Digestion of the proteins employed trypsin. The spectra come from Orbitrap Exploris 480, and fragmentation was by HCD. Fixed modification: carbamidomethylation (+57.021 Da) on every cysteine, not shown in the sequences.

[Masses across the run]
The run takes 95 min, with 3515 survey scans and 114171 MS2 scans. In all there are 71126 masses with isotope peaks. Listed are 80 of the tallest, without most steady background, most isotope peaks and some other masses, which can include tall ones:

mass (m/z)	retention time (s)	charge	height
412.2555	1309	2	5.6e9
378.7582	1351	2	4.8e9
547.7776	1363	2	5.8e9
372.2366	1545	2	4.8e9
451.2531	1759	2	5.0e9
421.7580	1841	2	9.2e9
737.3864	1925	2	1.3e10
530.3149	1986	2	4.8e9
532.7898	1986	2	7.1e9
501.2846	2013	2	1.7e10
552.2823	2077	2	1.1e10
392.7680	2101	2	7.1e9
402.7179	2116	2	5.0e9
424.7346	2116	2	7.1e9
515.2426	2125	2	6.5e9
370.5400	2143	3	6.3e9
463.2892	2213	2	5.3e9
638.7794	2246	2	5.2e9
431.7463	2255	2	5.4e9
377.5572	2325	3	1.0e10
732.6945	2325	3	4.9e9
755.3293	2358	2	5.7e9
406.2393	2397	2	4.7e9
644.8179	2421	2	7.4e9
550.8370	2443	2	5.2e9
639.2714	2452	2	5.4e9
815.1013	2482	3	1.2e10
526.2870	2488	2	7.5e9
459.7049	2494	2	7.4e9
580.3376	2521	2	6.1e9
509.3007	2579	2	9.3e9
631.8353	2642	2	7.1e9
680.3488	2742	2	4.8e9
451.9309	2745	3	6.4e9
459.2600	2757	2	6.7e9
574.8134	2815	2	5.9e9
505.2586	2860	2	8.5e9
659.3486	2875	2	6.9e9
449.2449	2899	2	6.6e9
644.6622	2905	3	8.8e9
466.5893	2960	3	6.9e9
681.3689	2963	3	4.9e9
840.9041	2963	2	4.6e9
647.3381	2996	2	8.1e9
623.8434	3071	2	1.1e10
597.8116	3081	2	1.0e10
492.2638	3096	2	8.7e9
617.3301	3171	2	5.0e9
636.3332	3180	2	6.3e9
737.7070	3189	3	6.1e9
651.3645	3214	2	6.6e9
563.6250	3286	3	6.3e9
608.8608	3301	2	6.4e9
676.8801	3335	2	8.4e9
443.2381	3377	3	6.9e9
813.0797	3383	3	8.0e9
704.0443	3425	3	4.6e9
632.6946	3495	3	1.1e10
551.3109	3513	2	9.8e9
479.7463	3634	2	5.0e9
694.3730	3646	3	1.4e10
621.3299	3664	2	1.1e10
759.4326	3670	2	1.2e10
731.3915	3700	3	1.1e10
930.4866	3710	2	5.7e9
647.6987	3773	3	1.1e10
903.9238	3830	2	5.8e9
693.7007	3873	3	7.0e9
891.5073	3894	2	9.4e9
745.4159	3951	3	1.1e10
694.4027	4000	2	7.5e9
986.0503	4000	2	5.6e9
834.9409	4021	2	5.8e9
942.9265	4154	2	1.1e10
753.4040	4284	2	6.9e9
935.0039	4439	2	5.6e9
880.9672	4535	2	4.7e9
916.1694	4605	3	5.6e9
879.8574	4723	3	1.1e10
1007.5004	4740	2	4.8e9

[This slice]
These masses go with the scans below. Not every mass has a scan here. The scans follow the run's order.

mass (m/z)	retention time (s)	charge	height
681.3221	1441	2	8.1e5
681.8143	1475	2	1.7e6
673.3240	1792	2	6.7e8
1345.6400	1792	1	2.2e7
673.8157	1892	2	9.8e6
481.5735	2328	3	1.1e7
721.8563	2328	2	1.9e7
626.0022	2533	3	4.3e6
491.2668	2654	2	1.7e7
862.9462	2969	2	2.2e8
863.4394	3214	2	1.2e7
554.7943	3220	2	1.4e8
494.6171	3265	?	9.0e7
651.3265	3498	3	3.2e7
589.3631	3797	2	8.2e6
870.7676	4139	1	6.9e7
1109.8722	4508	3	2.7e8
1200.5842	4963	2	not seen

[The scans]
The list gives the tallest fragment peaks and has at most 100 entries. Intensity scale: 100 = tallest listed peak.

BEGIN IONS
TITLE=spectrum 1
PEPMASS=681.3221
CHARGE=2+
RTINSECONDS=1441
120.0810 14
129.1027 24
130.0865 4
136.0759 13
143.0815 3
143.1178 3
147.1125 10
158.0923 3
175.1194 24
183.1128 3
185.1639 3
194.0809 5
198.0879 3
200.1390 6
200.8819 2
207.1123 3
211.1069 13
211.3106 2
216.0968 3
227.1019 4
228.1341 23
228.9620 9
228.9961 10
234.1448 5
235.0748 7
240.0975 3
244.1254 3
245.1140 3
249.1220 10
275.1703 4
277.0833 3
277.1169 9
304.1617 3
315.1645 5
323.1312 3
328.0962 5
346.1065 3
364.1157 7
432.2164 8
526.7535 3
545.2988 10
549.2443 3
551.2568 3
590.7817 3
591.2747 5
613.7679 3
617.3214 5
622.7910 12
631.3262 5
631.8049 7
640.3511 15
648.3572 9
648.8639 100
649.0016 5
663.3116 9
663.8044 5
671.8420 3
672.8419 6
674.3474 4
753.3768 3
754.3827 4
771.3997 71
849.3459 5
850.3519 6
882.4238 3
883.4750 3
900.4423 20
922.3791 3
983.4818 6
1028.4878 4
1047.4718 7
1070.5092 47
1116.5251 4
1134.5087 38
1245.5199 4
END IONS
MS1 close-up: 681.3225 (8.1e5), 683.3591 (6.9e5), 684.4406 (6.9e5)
Match: VQSM[+15.9949]EPEIQER
Chance of being right: 99%
Could also be: -
Fragment matches: 158.0923 (y1-NH3+); 175.1194 (y1+); 200.1390 (a2+); 211.1069 (b2-NH3+); 228.1341 (b2+); 304.1617 (y2+); 315.1645 (b3+); 346.1065 (int. SM[+15.9949]E-H2O); 364.1157 (int. SM[+15.9949]E); 432.2164 (y3+); 545.2988 (y4+); 674.3474 (y5+); 771.3997 (y6+); 882.4238 (y7-H2O+); 900.4423 (y7+); 983.4818 (y8-CH4SO+); 1047.4718 (y8+); 1070.5092 (y9-CH4SO+); 1134.5087 (y9+)

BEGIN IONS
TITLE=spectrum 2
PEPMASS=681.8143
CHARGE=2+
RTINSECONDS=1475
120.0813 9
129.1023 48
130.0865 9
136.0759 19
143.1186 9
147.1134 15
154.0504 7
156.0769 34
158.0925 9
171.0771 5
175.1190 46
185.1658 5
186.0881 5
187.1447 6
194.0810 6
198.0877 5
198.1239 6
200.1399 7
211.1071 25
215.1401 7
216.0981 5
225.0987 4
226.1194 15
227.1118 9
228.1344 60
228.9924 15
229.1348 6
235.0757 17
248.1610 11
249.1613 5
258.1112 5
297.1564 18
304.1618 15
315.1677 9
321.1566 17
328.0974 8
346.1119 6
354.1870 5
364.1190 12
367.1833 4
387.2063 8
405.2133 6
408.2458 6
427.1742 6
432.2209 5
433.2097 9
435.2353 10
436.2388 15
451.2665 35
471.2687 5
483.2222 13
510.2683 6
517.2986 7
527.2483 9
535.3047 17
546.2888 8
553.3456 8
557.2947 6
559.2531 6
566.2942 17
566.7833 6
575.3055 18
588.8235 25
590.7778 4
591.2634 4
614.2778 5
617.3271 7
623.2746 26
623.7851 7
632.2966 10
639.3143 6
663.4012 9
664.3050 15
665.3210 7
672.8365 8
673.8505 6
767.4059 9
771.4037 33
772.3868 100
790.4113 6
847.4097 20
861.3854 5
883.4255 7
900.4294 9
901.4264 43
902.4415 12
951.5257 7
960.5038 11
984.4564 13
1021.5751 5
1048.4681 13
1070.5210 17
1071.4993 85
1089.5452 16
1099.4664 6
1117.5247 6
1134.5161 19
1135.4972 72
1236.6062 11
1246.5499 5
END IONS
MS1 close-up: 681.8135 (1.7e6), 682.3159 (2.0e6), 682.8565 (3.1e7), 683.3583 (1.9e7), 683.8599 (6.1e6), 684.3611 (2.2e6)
Against scan 1, this peptide measures about 0.98 Da heavier. Shared peaks include that scan's b2+, b3+, y1+ and y2+. Shifted by that mass: that scan's y3+ to 433.2097, y4+ to 546.2888, y6+ to 772.3868, y7+ to 901.4264, y8+ to 1048.4681.
Match: VQSM[+15.9949]EPEIQ[+0.9840]ER
Chance of being right: 95%
Could also be: -
Fragment matches: 158.0925 (y1-NH3+); 175.1190 (y1+); 200.1399 (a2+); 211.1071 (b2-NH3+); 228.1344 (b2+); 297.1564 (b3-H2O+); 304.1618 (y2+); 315.1677 (b3+); 364.1190 (int. SM[+15.9949]E); 433.2097 (y3+); 527.2483 (b5-CH4SO+); 546.2888 (y4+); 559.2531 (y9-H2O++); 623.2746 (y10-H2O++); 772.3868 (y6+); 883.4255 (y7-H2O+); 901.4264 (y7+); 1048.4681 (y8+); 1071.4993 (y9-CH4SO+); 1135.4972 (y9+)

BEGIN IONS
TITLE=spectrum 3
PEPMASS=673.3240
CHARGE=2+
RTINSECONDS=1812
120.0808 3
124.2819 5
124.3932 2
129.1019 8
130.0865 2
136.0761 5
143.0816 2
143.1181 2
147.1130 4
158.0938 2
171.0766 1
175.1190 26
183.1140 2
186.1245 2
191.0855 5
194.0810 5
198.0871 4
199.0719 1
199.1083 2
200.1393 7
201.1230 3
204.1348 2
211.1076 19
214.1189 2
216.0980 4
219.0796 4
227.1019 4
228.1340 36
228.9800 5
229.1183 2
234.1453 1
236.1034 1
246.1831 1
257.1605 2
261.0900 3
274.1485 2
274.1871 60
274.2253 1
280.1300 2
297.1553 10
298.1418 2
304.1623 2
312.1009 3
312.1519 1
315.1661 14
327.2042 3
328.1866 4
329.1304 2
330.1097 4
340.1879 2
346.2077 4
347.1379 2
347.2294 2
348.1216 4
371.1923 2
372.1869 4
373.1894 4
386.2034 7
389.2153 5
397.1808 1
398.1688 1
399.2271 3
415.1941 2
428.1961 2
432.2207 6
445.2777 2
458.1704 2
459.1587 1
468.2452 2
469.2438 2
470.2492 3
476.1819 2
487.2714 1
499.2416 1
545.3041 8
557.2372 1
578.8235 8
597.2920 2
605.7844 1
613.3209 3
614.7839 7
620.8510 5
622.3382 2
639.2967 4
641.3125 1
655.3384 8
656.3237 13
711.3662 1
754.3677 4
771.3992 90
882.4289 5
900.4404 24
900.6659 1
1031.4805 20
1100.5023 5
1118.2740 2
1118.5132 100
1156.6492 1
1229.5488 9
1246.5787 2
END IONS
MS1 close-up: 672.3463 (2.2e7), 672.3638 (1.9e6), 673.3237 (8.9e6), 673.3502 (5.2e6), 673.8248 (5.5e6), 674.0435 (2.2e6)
Against scan 1, this peptide measures about 16.00 Da lighter. Shared peaks include that scan's b2+, b3+, y1+, y2+, y3+, y4+, y6+ and y7+. Moved by the same mass: that scan's y8+ to 1031.4805, y9+ to 1118.5132.
Match: VQSMEPEIQER
Chance of being right: 99%
Could also be: -
Fragment matches: 158.0938 (y1-NH3+); 175.1190 (y1+); 191.0855 (int. SM-CO); 198.0871 (int. QS-H2O); 199.1083 (int. EP-CO); 200.1393 (a2+); 211.1076 (b2-NH3+); 216.0980 (int. QS); 219.0796 (int. SM); 227.1019 (int. EP); 228.1340 (b2+); 261.0900 (int. ME); 297.1553 (b3-H2O+); 298.1418 (b3-NH3+); 304.1623 (y2+); 315.1661 (b3+); 329.1304 (int. QSM-H2O); 330.1097 (int. SME-H2O); 340.1879 (int. PEI); 347.1379 (int. QSM); 348.1216 (int. SME); 371.1923 (int. EIQ); 386.2034 (y6++); 415.1941 (y3-NH3+); 428.1961 (b4-H2O+); 432.2207 (y3+); 468.2452 (int. PEIQ); 476.1819 (int. QSME); 545.3041 (y4+); 557.2372 (b5-H2O+); 597.2920 (int. PEIQE); 614.7839 (y10-H2O++); 754.3677 (y6-NH3+); 771.3992 (y6+); 882.4289 (y7-H2O+); 900.4404 (y7+); 1031.4805 (y8+); 1100.5023 (y9-H2O+); 1118.5132 (y9+); 1229.5488 (y10-NH3+); 1246.5787 (y10+)

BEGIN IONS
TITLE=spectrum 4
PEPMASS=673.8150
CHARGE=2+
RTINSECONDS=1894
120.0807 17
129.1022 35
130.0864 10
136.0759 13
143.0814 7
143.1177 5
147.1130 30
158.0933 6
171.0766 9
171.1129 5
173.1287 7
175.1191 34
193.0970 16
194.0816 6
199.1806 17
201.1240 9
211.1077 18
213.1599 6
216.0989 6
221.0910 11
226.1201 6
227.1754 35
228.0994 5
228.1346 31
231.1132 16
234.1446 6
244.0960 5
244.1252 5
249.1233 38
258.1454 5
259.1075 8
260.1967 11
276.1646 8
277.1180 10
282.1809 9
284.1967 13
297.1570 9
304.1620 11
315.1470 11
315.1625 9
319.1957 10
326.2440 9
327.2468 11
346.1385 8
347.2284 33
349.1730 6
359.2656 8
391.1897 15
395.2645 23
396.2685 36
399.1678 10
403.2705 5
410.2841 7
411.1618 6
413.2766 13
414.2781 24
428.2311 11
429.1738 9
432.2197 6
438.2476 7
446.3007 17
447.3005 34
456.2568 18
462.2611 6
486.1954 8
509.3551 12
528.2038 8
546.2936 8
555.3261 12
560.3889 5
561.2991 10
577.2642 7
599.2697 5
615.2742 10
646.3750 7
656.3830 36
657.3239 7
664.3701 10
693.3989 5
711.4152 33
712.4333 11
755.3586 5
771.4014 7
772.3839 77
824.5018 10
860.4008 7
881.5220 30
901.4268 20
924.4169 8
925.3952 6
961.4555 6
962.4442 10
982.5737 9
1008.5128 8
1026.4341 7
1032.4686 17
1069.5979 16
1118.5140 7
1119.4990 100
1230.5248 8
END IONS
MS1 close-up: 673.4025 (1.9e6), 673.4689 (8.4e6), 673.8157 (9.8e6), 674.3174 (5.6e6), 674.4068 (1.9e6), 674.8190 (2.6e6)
Compared with scan 3, this peptide measures about 0.98 Da heavier. The peaks in common include scan 3's b2+, y1+ and y2+. Shifted by that mass: that scan's y4+ to 546.2936, y6+ to 772.3839, y7+ to 901.4268, y8+ to 1032.4686, y9+ to 1119.4990.
Match: VQSMEPEIQ[+0.9840]ER
Chance of being right: 80%
Could also be: -
Fragment matches: 158.0933 (y1-NH3+); 175.1191 (y1+); 211.1077 (b2-NH3+); 228.1346 (b2+); 297.1570 (b3-H2O+); 304.1620 (y2+); 546.2936 (y4+); 615.2742 (y10-H2O++); 657.3239 (y5-H2O+); 755.3586 (y6-NH3+); 772.3839 (y6+); 901.4268 (y7+); 1032.4686 (y8+); 1119.4990 (y9+); 1230.5248 (y10-NH3+)

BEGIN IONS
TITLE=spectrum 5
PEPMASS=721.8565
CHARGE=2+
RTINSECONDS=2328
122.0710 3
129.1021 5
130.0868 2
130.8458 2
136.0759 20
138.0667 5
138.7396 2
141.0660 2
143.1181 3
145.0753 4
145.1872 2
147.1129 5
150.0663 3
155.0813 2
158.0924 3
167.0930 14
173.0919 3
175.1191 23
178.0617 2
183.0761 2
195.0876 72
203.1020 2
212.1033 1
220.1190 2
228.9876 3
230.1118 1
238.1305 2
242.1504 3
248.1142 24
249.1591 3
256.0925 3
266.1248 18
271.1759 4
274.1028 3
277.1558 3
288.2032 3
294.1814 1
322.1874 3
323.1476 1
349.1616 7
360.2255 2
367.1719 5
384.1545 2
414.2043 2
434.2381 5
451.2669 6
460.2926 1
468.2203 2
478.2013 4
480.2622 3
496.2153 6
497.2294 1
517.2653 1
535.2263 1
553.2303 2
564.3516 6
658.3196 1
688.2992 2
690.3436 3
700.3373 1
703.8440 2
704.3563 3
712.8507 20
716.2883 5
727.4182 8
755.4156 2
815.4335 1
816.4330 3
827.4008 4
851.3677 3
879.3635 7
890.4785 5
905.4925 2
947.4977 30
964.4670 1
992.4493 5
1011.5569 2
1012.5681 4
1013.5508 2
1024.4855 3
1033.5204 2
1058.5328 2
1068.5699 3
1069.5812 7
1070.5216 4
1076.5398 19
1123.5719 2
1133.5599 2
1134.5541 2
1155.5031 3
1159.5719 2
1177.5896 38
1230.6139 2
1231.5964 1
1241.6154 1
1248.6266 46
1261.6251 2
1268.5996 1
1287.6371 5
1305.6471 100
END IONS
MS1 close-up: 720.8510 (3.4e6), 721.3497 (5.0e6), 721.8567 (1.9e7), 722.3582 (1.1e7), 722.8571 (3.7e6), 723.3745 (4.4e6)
Match: HGATEGYYIYLR
Chance of being right: 99%
Could also be: -
Fragment matches: 136.0759 (immonium Y); 155.0813 (int. AT-H2O); 158.0924 (y1-NH3+); 167.0930 (a2+); 173.0919 (int. AT); 175.1191 (y1+); 195.0876 (b2+); 212.1033 (int. GAT-H2O); 230.1118 (int. GAT); 238.1305 (a3+); 248.1142 (b3-H2O+); 249.1591 (int. YI-CO); 266.1248 (b3+); 271.1759 (y2-NH3+); 277.1558 (int. YI); 288.2032 (y2+); 349.1616 (b4-H2O+); 367.1719 (b4+); 384.1545 (int. GYY); 434.2381 (y3-NH3+); 451.2669 (y3+); 468.2203 (a5+); 478.2013 (b5-H2O+); 496.2153 (b5+); 535.2263 (b6-H2O+); 564.3516 (y4+); 712.8507 (prec-H2O++); 727.4182 (y5+); 851.3677 (a8+); 879.3635 (b8+); 890.4785 (y6+); 947.4977 (y7+); 992.4493 (b9+); 1058.5328 (y8-H2O+); 1076.5398 (y8+); 1155.5031 (b10+); 1159.5719 (y9-H2O+); 1177.5896 (y9+); 1230.6139 (y10-H2O+); 1231.5964 (y10-NH3+); 1248.6266 (y10+); 1268.5996 (b11+); 1287.6371 (y11-H2O+); 1305.6471 (y11+)

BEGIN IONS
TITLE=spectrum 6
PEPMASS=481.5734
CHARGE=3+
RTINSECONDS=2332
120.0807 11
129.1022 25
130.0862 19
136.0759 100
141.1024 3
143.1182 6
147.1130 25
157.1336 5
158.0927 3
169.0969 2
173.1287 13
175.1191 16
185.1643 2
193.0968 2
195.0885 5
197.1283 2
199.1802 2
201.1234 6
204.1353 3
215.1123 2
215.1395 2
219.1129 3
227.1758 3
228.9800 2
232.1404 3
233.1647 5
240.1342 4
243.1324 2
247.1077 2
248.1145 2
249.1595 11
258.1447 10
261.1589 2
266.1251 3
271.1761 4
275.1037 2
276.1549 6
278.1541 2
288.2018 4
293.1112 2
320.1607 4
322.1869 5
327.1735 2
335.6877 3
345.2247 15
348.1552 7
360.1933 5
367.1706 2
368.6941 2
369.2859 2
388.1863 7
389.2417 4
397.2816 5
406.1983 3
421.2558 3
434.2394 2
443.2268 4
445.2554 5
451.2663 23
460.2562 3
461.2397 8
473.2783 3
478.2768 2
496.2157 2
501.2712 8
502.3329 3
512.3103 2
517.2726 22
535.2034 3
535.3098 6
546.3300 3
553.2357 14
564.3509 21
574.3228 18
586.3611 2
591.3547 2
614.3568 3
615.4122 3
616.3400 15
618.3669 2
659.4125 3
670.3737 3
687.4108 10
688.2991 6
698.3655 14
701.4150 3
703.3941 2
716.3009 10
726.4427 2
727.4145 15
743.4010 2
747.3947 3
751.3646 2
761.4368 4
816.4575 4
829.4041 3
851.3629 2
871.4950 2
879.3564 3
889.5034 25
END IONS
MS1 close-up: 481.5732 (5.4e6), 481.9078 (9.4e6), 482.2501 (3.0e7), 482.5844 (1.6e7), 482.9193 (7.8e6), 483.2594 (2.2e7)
Same neutral mass as scan 5, in a different charge state and at about the same time. Recurring here: scan 5's b4+, b5+, b8+, y1+, y2+, y3+, y4+ and y5+.
Match: HGATEGYYIYLR
Chance of being right: 99%
Could also be: -
Fragment matches: 136.0759 (immonium Y); 158.0927 (y1-NH3+); 175.1191 (y1+); 195.0885 (b2+); 248.1145 (b3-H2O+); 266.1251 (b3+); 271.1761 (y2-NH3+); 288.2018 (y2+); 367.1706 (b4+); 434.2394 (y3-NH3+); 451.2663 (y3+); 496.2157 (b5+); 553.2357 (b6+); 564.3509 (y4+); 716.3009 (b7+); 727.4145 (y5+); 851.3629 (a8+); 879.3564 (b8+)
Another precursor seems to contribute: TVM[+15.9949]LILEK/2 at m/z 481.78, with 147.1130 (y1+); 201.1234 (b2+); 276.1549 (y2+); 389.2417 (y3+); 461.2397 (b4+); 615.4122 (y5+); 687.4108 (b6+); 816.4575 (b7+)

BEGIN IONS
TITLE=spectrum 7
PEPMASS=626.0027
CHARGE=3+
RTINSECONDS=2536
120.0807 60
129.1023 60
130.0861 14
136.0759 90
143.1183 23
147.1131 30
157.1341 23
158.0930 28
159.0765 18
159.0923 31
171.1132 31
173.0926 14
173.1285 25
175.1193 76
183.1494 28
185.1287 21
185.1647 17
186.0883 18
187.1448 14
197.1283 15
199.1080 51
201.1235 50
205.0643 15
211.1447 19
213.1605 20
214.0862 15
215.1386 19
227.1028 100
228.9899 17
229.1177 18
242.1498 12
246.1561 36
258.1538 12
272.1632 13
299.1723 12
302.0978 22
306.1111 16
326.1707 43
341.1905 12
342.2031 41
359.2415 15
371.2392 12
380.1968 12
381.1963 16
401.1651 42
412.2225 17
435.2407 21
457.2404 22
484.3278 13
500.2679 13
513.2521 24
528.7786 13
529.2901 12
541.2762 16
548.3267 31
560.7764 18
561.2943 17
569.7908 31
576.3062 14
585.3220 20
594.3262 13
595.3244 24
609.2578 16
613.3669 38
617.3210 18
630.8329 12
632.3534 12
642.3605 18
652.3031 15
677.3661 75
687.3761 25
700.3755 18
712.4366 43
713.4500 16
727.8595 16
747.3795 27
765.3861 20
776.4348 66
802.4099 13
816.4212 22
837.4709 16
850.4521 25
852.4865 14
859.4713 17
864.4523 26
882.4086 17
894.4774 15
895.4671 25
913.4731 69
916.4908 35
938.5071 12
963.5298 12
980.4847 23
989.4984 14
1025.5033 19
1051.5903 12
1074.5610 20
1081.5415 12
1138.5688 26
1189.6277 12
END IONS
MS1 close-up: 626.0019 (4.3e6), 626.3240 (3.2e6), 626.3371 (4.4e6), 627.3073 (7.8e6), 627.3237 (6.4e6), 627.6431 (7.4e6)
Match: AVHQESIVVPENVDAIR
Chance of being right: 99%
Could also be: -
Fragment matches: 143.1183 (a2+); 158.0930 (y1-NH3+); 171.1132 (b2+); 175.1193 (y1+); 359.2415 (y3+); 457.2404 (y8++); 595.3244 (b11++); 652.3031 (b6+); 687.3761 (y6+); 747.3795 (b7-H2O+); 765.3861 (b7+); 816.4212 (y7+); 864.4523 (b8+); 894.4774 (y16-NH3++); 895.4671 (y8-H2O+); 913.4731 (y8+); 963.5298 (b9+); 1189.6277 (b11+)

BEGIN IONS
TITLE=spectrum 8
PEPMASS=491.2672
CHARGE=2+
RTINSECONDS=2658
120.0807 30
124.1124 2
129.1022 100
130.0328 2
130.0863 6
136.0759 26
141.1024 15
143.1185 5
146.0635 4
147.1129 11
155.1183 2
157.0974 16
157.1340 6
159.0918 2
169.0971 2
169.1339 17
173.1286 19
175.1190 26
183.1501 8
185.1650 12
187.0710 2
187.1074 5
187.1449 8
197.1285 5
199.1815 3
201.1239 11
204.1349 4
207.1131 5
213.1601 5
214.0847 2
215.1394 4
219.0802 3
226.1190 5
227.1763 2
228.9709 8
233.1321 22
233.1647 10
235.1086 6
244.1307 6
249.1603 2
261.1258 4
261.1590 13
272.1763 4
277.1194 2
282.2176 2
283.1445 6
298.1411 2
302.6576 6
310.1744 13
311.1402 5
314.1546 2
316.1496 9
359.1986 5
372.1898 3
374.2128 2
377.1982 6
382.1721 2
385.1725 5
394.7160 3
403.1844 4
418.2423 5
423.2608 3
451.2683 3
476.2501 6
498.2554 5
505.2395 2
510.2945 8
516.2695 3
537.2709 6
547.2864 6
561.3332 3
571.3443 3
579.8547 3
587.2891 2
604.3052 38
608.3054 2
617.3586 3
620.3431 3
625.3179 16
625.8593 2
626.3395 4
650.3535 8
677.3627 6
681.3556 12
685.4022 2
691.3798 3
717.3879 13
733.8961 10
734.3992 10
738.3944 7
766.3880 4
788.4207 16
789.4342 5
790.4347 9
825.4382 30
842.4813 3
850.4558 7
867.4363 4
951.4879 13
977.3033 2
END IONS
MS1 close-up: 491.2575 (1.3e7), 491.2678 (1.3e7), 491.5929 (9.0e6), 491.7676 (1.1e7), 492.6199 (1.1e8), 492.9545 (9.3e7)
Match: GVSLDSLYK
Chance of being right: 99%
Could also be: -
Fragment matches: 129.1022 (a2+); 130.0863 (y1-NH3+); 136.0759 (immonium Y); 147.1129 (y1+); 157.0974 (b2+); 226.1190 (b3-H2O+); 244.1307 (b3+); 298.1411 (int. SLD-H2O); 310.1744 (y2+); 316.1496 (int. SLD); 403.1844 (int. SLDS); 423.2608 (y3+); 510.2945 (y4+); 625.3179 (y5+); 738.3944 (y6+); 825.4382 (y7+)

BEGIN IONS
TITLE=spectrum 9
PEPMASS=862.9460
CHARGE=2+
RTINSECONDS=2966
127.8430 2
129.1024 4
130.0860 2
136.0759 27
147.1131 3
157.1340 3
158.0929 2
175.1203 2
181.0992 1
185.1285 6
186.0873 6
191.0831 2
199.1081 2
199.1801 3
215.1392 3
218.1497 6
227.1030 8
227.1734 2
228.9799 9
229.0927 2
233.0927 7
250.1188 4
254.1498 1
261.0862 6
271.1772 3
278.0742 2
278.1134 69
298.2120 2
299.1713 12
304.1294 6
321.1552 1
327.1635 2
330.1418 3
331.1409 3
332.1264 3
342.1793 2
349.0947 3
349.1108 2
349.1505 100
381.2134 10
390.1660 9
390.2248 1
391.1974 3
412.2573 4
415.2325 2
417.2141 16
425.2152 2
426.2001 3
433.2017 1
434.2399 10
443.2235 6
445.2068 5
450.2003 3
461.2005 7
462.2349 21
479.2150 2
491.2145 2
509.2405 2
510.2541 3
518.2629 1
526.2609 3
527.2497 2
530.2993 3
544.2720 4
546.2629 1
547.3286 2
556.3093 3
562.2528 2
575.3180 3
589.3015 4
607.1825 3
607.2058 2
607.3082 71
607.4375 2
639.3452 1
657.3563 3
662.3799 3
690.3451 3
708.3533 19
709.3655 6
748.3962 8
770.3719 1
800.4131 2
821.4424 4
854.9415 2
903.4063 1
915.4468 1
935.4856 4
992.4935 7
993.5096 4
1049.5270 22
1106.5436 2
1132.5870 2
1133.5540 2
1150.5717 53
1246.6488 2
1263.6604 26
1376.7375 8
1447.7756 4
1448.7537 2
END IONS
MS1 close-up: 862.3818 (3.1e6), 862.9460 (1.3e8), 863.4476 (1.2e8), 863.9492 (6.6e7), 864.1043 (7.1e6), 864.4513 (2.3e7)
Match: YNALITGGNITPEYAK
Chance of being right: 99%
Could also be: -
Fragment matches: 129.1024 (y1-H2O+); 130.0860 (y1-NH3+); 136.0759 (immonium Y); 147.1131 (y1+); 157.1340 (int. AL-CO); 158.0929 (int. NA-CO); 185.1285 (int. AL); 186.0873 (int. NA); 199.1081 (int. TP); 199.1801 (int. LI-CO); 215.1392 (int. IT); 218.1497 (y2+); 227.1030 (int. PE); 227.1734 (int. LI); 229.0927 (int. GGN); 250.1188 (a2+); 261.0862 (b2-NH3+); 278.1134 (b2+); 298.2120 (int. ALI); 299.1713 (int. NAL); 321.1552 (a3+); 330.1418 (int. TGGN); 331.1409 (b3-H2O+); 332.1264 (b3-NH3+); 342.1793 (int. GGNI); 349.1505 (b3+); 381.2134 (y3+); 390.1660 (int. PEY); 412.2573 (int. NALI); 434.2399 (a4+); 445.2068 (b4-NH3+); 461.2005 (int. PEYA); 462.2349 (b4+); 491.2145 (int. TPEY); 510.2541 (y4+); 575.3180 (b5+); 589.3015 (y5-H2O+); 607.3082 (y5+); 690.3451 (y6-H2O+); 708.3533 (y6+); 821.4424 (y7+); 935.4856 (y8+); 992.4935 (y9+); 1049.5270 (y10+); 1133.5540 (y11-NH3+); 1150.5717 (y11+); 1263.6604 (y12+); 1376.7375 (y13+); 1447.7756 (y14+)

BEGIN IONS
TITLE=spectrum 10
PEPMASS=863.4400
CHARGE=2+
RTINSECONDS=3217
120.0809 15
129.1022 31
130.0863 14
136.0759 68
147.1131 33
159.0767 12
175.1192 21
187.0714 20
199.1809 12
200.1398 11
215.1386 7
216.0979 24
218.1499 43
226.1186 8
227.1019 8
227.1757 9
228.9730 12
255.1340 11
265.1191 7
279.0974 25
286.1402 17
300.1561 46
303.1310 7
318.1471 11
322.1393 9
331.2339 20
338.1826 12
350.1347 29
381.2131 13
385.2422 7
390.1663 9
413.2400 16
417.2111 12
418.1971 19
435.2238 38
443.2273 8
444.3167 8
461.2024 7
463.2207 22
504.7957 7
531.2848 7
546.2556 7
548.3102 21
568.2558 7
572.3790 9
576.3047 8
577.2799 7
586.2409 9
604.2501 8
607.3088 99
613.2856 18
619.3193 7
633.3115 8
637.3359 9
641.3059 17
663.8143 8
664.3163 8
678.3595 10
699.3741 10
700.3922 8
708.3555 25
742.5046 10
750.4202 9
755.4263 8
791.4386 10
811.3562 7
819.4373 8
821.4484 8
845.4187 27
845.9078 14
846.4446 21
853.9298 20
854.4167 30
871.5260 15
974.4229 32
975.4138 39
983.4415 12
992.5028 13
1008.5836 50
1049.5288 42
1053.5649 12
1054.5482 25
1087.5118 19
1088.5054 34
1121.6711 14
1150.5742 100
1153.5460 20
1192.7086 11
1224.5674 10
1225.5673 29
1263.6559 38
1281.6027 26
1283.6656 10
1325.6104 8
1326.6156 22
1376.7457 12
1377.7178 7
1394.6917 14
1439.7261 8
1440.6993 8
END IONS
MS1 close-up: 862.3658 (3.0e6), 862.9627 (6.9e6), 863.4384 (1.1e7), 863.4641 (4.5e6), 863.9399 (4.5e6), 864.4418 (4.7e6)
Relative to scan 9, this peptide measures about 0.99 Da heavier. Shared peaks include scan 9's y5+, y6+, y7+, y9+, y10+, y11+, y12+ and y13+. Moved by the same mass: that scan's b2+ to 279.0974, b3+ to 350.1347, b4+ to 463.2207, b5+ to 576.3047.
Match: YN[+0.9840]ALITGGNITPEYAK
Chance of being right: 98%
Could also be: -
Fragment matches: 129.1022 (y1-H2O+); 130.0863 (y1-NH3+); 136.0759 (immonium Y); 147.1131 (y1+); 200.1398 (y2-H2O+); 216.0979 (int. TGG); 218.1499 (y2+); 279.0974 (b2+); 300.1561 (int. N[+0.9840]AL); 322.1393 (a3+); 350.1347 (b3+); 381.2131 (y3+); 385.2422 (int. LITG); 390.1663 (int. PEY); 413.2400 (int. N[+0.9840]ALI); 435.2238 (a4+); 461.2024 (int. PEYA); 463.2207 (b4+); 548.3102 (a5+); 576.3047 (b5+); 607.3088 (y5+); 708.3555 (y6+); 821.4484 (y7+); 992.5028 (y9+); 1049.5288 (y10+); 1150.5742 (y11+); 1263.6559 (y12+); 1376.7457 (y13+)

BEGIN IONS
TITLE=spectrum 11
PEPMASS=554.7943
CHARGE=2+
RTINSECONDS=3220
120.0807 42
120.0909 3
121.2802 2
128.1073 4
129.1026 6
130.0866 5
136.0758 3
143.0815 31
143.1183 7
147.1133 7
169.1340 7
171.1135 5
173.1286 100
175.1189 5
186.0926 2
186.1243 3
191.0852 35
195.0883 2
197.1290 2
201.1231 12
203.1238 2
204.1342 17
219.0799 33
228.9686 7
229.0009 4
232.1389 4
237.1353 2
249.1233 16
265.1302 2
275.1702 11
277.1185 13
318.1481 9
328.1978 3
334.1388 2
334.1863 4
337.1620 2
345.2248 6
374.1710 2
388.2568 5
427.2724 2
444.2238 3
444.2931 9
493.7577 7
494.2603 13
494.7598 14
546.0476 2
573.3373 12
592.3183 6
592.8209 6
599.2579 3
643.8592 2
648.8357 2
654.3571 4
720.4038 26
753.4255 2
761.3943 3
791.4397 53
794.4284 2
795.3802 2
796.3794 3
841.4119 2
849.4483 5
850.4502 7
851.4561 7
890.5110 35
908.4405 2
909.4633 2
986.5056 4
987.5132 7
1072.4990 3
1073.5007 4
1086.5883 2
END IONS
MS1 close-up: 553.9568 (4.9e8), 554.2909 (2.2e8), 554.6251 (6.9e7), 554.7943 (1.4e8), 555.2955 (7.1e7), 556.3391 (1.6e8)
Match: SMVAFEVGLR
Chance of being right: 99%
Could also be: -
Fragment matches: 120.0807 (immonium F); 175.1189 (y1+); 191.0852 (a2+); 219.0799 (b2+); 318.1481 (b3+); 328.1978 (y3-NH3+); 345.2248 (y3+); 444.2931 (y4+); 573.3373 (y5+); 720.4038 (y6+); 791.4397 (y7+); 890.5110 (y8+)
Another precursor seems to contribute: SLFEPVHGAAFDIAGK/3 at m/z 553.62, with 147.1133 (y1+); 201.1231 (b2+); 204.1342 (y2+); 275.1702 (y3+); 388.2568 (y4+); 849.4483 (y9+); 986.5056 (y10+)

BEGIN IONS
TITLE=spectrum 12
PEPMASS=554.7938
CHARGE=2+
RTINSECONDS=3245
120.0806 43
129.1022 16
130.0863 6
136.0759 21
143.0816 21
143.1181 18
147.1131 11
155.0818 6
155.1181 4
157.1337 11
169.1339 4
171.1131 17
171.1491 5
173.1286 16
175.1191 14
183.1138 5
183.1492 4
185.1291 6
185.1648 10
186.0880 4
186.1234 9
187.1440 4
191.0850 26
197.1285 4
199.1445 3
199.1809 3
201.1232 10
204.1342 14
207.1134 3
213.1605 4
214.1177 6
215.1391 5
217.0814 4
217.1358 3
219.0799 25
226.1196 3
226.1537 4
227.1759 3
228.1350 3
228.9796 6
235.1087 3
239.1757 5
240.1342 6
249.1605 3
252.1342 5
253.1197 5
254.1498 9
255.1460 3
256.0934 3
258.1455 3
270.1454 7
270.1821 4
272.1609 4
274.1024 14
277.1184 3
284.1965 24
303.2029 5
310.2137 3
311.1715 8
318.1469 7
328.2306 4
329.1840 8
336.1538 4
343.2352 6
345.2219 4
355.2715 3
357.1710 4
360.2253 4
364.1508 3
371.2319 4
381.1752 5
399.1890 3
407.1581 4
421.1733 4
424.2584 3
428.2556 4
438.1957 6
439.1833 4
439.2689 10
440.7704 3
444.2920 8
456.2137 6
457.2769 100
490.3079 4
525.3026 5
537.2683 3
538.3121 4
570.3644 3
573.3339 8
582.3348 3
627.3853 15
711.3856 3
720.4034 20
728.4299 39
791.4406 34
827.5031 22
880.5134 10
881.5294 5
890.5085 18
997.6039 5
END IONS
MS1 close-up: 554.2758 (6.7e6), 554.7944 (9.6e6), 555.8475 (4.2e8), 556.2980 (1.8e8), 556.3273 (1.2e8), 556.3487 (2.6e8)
Same precursor as scan 11 and at about the same time. Shared peaks include scan 11's b3+, y1+, y3+, y4+, y5+, y6+, y7+ and y8+.
Match: SMVAFEVGLR
Chance of being right: 99%
Could also be: -
Fragment matches: 120.0806 (immonium F); 175.1191 (y1+); 191.0850 (a2+); 219.0799 (b2+); 270.1821 (int. VGL); 318.1469 (b3+); 345.2219 (y3+); 444.2920 (y4+); 573.3339 (y5+); 720.4034 (y6+); 791.4406 (y7+); 890.5085 (y8+)

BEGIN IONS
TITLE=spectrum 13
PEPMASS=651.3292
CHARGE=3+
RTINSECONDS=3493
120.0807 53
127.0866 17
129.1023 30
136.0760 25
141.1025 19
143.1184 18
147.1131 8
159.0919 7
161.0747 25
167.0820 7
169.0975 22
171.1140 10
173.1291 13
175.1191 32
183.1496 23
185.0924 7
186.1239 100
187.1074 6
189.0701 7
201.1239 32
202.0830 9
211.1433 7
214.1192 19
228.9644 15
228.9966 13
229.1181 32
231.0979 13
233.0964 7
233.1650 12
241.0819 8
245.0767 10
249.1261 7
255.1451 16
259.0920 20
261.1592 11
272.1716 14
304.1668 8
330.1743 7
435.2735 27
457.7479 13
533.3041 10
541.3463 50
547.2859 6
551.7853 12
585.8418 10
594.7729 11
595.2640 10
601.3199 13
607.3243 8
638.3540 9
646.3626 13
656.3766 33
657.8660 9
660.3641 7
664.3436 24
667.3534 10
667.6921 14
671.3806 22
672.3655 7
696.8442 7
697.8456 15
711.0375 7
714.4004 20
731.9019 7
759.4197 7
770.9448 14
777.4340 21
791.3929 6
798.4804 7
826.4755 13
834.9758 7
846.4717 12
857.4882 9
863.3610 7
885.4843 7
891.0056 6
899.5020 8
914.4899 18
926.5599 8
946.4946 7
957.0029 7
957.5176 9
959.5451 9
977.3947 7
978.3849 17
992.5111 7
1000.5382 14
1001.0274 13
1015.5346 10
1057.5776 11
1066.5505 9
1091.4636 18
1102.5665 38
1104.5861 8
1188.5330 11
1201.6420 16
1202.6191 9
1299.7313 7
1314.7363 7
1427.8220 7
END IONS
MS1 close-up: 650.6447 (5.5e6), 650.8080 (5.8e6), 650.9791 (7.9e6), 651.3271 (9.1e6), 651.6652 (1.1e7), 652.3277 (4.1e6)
Match: GMNSTFLVSTHIMSIASR
Chance of being right: 99%
Could also be: -
Fragment matches: 120.0807 (immonium F); 161.0747 (a2+); 175.1191 (y1+); 189.0701 (b2+); 457.7479 (y8++); 533.3041 (y5+); 551.7853 (y10++); 601.3199 (y11++); 657.8660 (y12++); 664.3436 (y6+); 759.4197 (y7-H2O+); 777.4340 (y7+); 914.4899 (y8+); 1015.5346 (y9+); 1102.5665 (y10+); 1201.6420 (y11+); 1314.7363 (y12+)

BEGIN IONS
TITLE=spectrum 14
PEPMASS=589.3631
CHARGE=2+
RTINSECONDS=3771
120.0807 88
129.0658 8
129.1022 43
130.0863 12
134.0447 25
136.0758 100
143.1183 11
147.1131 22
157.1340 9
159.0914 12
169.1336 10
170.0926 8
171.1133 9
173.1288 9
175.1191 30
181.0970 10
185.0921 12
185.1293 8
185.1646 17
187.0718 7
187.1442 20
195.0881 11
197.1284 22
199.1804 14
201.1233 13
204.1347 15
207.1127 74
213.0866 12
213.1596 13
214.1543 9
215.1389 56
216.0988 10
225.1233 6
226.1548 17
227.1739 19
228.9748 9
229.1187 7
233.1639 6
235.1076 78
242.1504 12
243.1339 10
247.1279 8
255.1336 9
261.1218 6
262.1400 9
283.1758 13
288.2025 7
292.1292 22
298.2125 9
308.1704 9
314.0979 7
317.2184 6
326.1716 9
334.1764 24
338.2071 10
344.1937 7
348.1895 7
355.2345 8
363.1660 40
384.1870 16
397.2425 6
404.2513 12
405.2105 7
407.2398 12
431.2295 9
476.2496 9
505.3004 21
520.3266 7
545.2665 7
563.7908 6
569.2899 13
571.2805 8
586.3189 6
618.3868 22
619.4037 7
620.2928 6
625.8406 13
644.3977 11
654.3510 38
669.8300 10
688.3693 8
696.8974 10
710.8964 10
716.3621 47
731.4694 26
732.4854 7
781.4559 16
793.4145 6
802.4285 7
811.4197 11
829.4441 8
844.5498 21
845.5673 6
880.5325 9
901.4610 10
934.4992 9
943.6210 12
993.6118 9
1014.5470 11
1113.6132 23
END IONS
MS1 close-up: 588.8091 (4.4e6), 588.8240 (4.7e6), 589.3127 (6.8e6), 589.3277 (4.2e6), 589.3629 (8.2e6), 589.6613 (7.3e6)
Match: AYVLLITSIGK
Chance of being right: 99%
Could also be: -
Fragment matches: 129.1022 (y1-H2O+); 130.0863 (y1-NH3+); 136.0758 (immonium Y); 147.1131 (y1+); 204.1347 (y2+); 207.1127 (a2+); 235.1076 (b2+); 317.2184 (y3+); 334.1764 (b3+); 404.2513 (y4+); 505.3004 (y5+); 618.3868 (y6+); 731.4694 (y7+); 844.5498 (y8+); 943.6210 (y9+)
Another precursor seems to contribute: GGTIEDSILVHGLVLDK/3 at m/z 589.33, with 216.0988 (b3+); 262.1400 (y2+); 644.3977 (y6+); 781.4559 (y7+); 880.5325 (y8+); 993.6118 (y9+)

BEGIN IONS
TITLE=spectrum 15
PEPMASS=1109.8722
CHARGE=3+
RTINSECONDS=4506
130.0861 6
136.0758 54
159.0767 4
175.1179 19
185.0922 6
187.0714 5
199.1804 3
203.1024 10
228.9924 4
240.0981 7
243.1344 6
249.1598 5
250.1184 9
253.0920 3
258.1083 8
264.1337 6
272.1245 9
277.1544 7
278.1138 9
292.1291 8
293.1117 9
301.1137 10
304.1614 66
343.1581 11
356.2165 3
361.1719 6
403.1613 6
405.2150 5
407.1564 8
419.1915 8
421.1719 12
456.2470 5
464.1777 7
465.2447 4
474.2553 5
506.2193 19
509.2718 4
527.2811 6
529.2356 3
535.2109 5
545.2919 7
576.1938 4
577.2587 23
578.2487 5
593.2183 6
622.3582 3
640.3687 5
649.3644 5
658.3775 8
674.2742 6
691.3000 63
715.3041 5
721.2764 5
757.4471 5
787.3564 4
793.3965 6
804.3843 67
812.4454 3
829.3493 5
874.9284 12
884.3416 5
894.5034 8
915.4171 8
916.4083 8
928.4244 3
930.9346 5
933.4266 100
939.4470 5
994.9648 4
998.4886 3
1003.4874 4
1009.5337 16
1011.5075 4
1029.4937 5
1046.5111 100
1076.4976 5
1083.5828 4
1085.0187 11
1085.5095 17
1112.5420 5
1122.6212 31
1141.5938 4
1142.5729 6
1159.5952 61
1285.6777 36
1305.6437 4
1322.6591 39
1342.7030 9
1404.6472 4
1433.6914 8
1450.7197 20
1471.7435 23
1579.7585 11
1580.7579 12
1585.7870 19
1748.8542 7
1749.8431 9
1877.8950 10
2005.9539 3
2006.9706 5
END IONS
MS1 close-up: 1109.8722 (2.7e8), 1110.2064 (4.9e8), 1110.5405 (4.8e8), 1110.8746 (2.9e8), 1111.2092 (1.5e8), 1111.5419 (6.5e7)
Match: TTSALALVHDLYGENYEQYLLELNASDER
Chance of being right: 99%
Could also be: -
Fragment matches: 136.0758 (immonium Y); 159.0767 (int. SA); 175.1179 (y1+); 185.0922 (b2-H2O+); 187.0714 (int. GE); 203.1024 (b2+); 240.0981 (int. EQ-H2O); 243.1344 (int. LE); 249.1598 (int. LY-CO); 250.1184 (int. NY-CO); 253.0920 (int. HD); 258.1083 (int. EQ); 264.1337 (int. QY-CO); 272.1245 (b3-H2O+); 277.1544 (int. LY); 278.1138 (int. NY); 292.1291 (int. QY); 293.1117 (int. YE); 301.1137 (int. GEN); 304.1614 (y2+); 343.1581 (b4-H2O+); 356.2165 (int. LLE); 361.1719 (b4+); 403.1613 (int. YEQ-H2O); 405.2150 (int. QYL); 407.1564 (int. ENY); 419.1915 (y3+); 421.1719 (int. YEQ); 456.2470 (b5-H2O+); 464.1777 (int. YGEN); 465.2447 (int. LVHD); 474.2553 (b5+); 506.2193 (y4+); 527.2811 (b6-H2O+); 535.2109 (int. NYEQ); 545.2919 (b6+); 577.2587 (y5+); 640.3687 (b7-H2O+); 658.3775 (b7+); 674.2742 (y6-NH3+); 691.3000 (y6+); 757.4471 (b8+); 787.3564 (y7-NH3+); 793.3965 (b15++); 804.3843 (y7+); 874.9284 (b16++); 894.5034 (b9+); 915.4171 (y8-H2O+); 916.4083 (y8-NH3+); 930.9346 (b17-NH3++); 933.4266 (y8+); 939.4470 (b17++); 994.9648 (b18-NH3++); 1003.4874 (b18++); 1009.5337 (b10+); 1029.4937 (y9-NH3+); 1046.5111 (y9+); 1076.4976 (b19-NH3++); 1085.0187 (b19++); 1122.6212 (b11+); 1141.5938 (y10-H2O+); 1142.5729 (y10-NH3+); 1159.5952 (y10+); 1285.6777 (b12+); 1305.6437 (y11-NH3+); 1322.6591 (y11+); 1342.7030 (b13+); 1433.6914 (y12-NH3+); 1450.7197 (y12+); 1471.7435 (b14+); 1579.7585 (y13+); 1580.7579 (y13+ iso1); 1585.7870 (b15+); 1748.8542 (b16+); 1749.8431 (b16+ iso1); 1877.8950 (b17+); 2005.9539 (b18+); 2006.9706 (b18+ iso1)

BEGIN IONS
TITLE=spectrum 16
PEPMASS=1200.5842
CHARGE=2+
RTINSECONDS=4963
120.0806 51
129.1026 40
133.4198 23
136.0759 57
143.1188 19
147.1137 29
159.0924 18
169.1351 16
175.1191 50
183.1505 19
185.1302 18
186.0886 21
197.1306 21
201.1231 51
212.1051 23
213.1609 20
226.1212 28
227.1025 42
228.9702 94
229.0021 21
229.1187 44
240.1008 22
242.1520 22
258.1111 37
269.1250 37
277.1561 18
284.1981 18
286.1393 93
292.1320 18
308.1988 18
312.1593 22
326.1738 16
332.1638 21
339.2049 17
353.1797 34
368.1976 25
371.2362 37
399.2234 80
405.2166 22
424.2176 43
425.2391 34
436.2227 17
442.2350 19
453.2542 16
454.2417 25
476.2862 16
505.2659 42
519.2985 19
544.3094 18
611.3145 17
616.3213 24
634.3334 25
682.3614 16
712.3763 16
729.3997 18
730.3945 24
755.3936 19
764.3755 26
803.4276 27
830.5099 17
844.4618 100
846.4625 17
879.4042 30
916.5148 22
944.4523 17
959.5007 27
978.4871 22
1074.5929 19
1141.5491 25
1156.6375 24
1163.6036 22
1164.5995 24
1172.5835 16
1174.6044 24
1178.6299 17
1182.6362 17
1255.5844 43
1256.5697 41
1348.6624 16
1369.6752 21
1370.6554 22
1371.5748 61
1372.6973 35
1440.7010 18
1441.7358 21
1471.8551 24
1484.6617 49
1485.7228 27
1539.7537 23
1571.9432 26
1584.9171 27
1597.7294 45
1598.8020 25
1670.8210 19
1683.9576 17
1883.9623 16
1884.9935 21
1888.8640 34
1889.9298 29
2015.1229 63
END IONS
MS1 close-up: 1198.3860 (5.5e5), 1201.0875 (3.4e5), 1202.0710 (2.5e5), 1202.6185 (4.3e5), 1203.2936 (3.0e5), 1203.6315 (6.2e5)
Match: no peptide assigned

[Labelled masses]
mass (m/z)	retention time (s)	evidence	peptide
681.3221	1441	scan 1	VQSM[+15.9949]EPEIQER
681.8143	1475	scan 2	VQSM[+15.9949]EPEIQ[+0.9840]ER
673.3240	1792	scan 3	VQSMEPEIQER
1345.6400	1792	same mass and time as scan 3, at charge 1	VQSMEPEIQER
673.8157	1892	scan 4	VQSMEPEIQ[+0.9840]ER (uncertain)
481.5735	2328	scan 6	HGATEGYYIYLR
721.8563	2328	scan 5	HGATEGYYIYLR
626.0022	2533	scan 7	AVHQESIVVPENVDAIR
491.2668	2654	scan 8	GVSLDSLYK
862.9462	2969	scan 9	YNALITGGNITPEYAK
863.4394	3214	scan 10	YN[+0.9840]ALITGGNITPEYAK
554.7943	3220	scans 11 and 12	SMVAFEVGLR
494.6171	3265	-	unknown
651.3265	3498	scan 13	GMNSTFLVSTHIMSIASR
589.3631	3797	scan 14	AYVLLITSIGK
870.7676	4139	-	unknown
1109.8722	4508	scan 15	TTSALALVHDLYGENYEQYLLELNASDER
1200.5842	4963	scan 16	unknown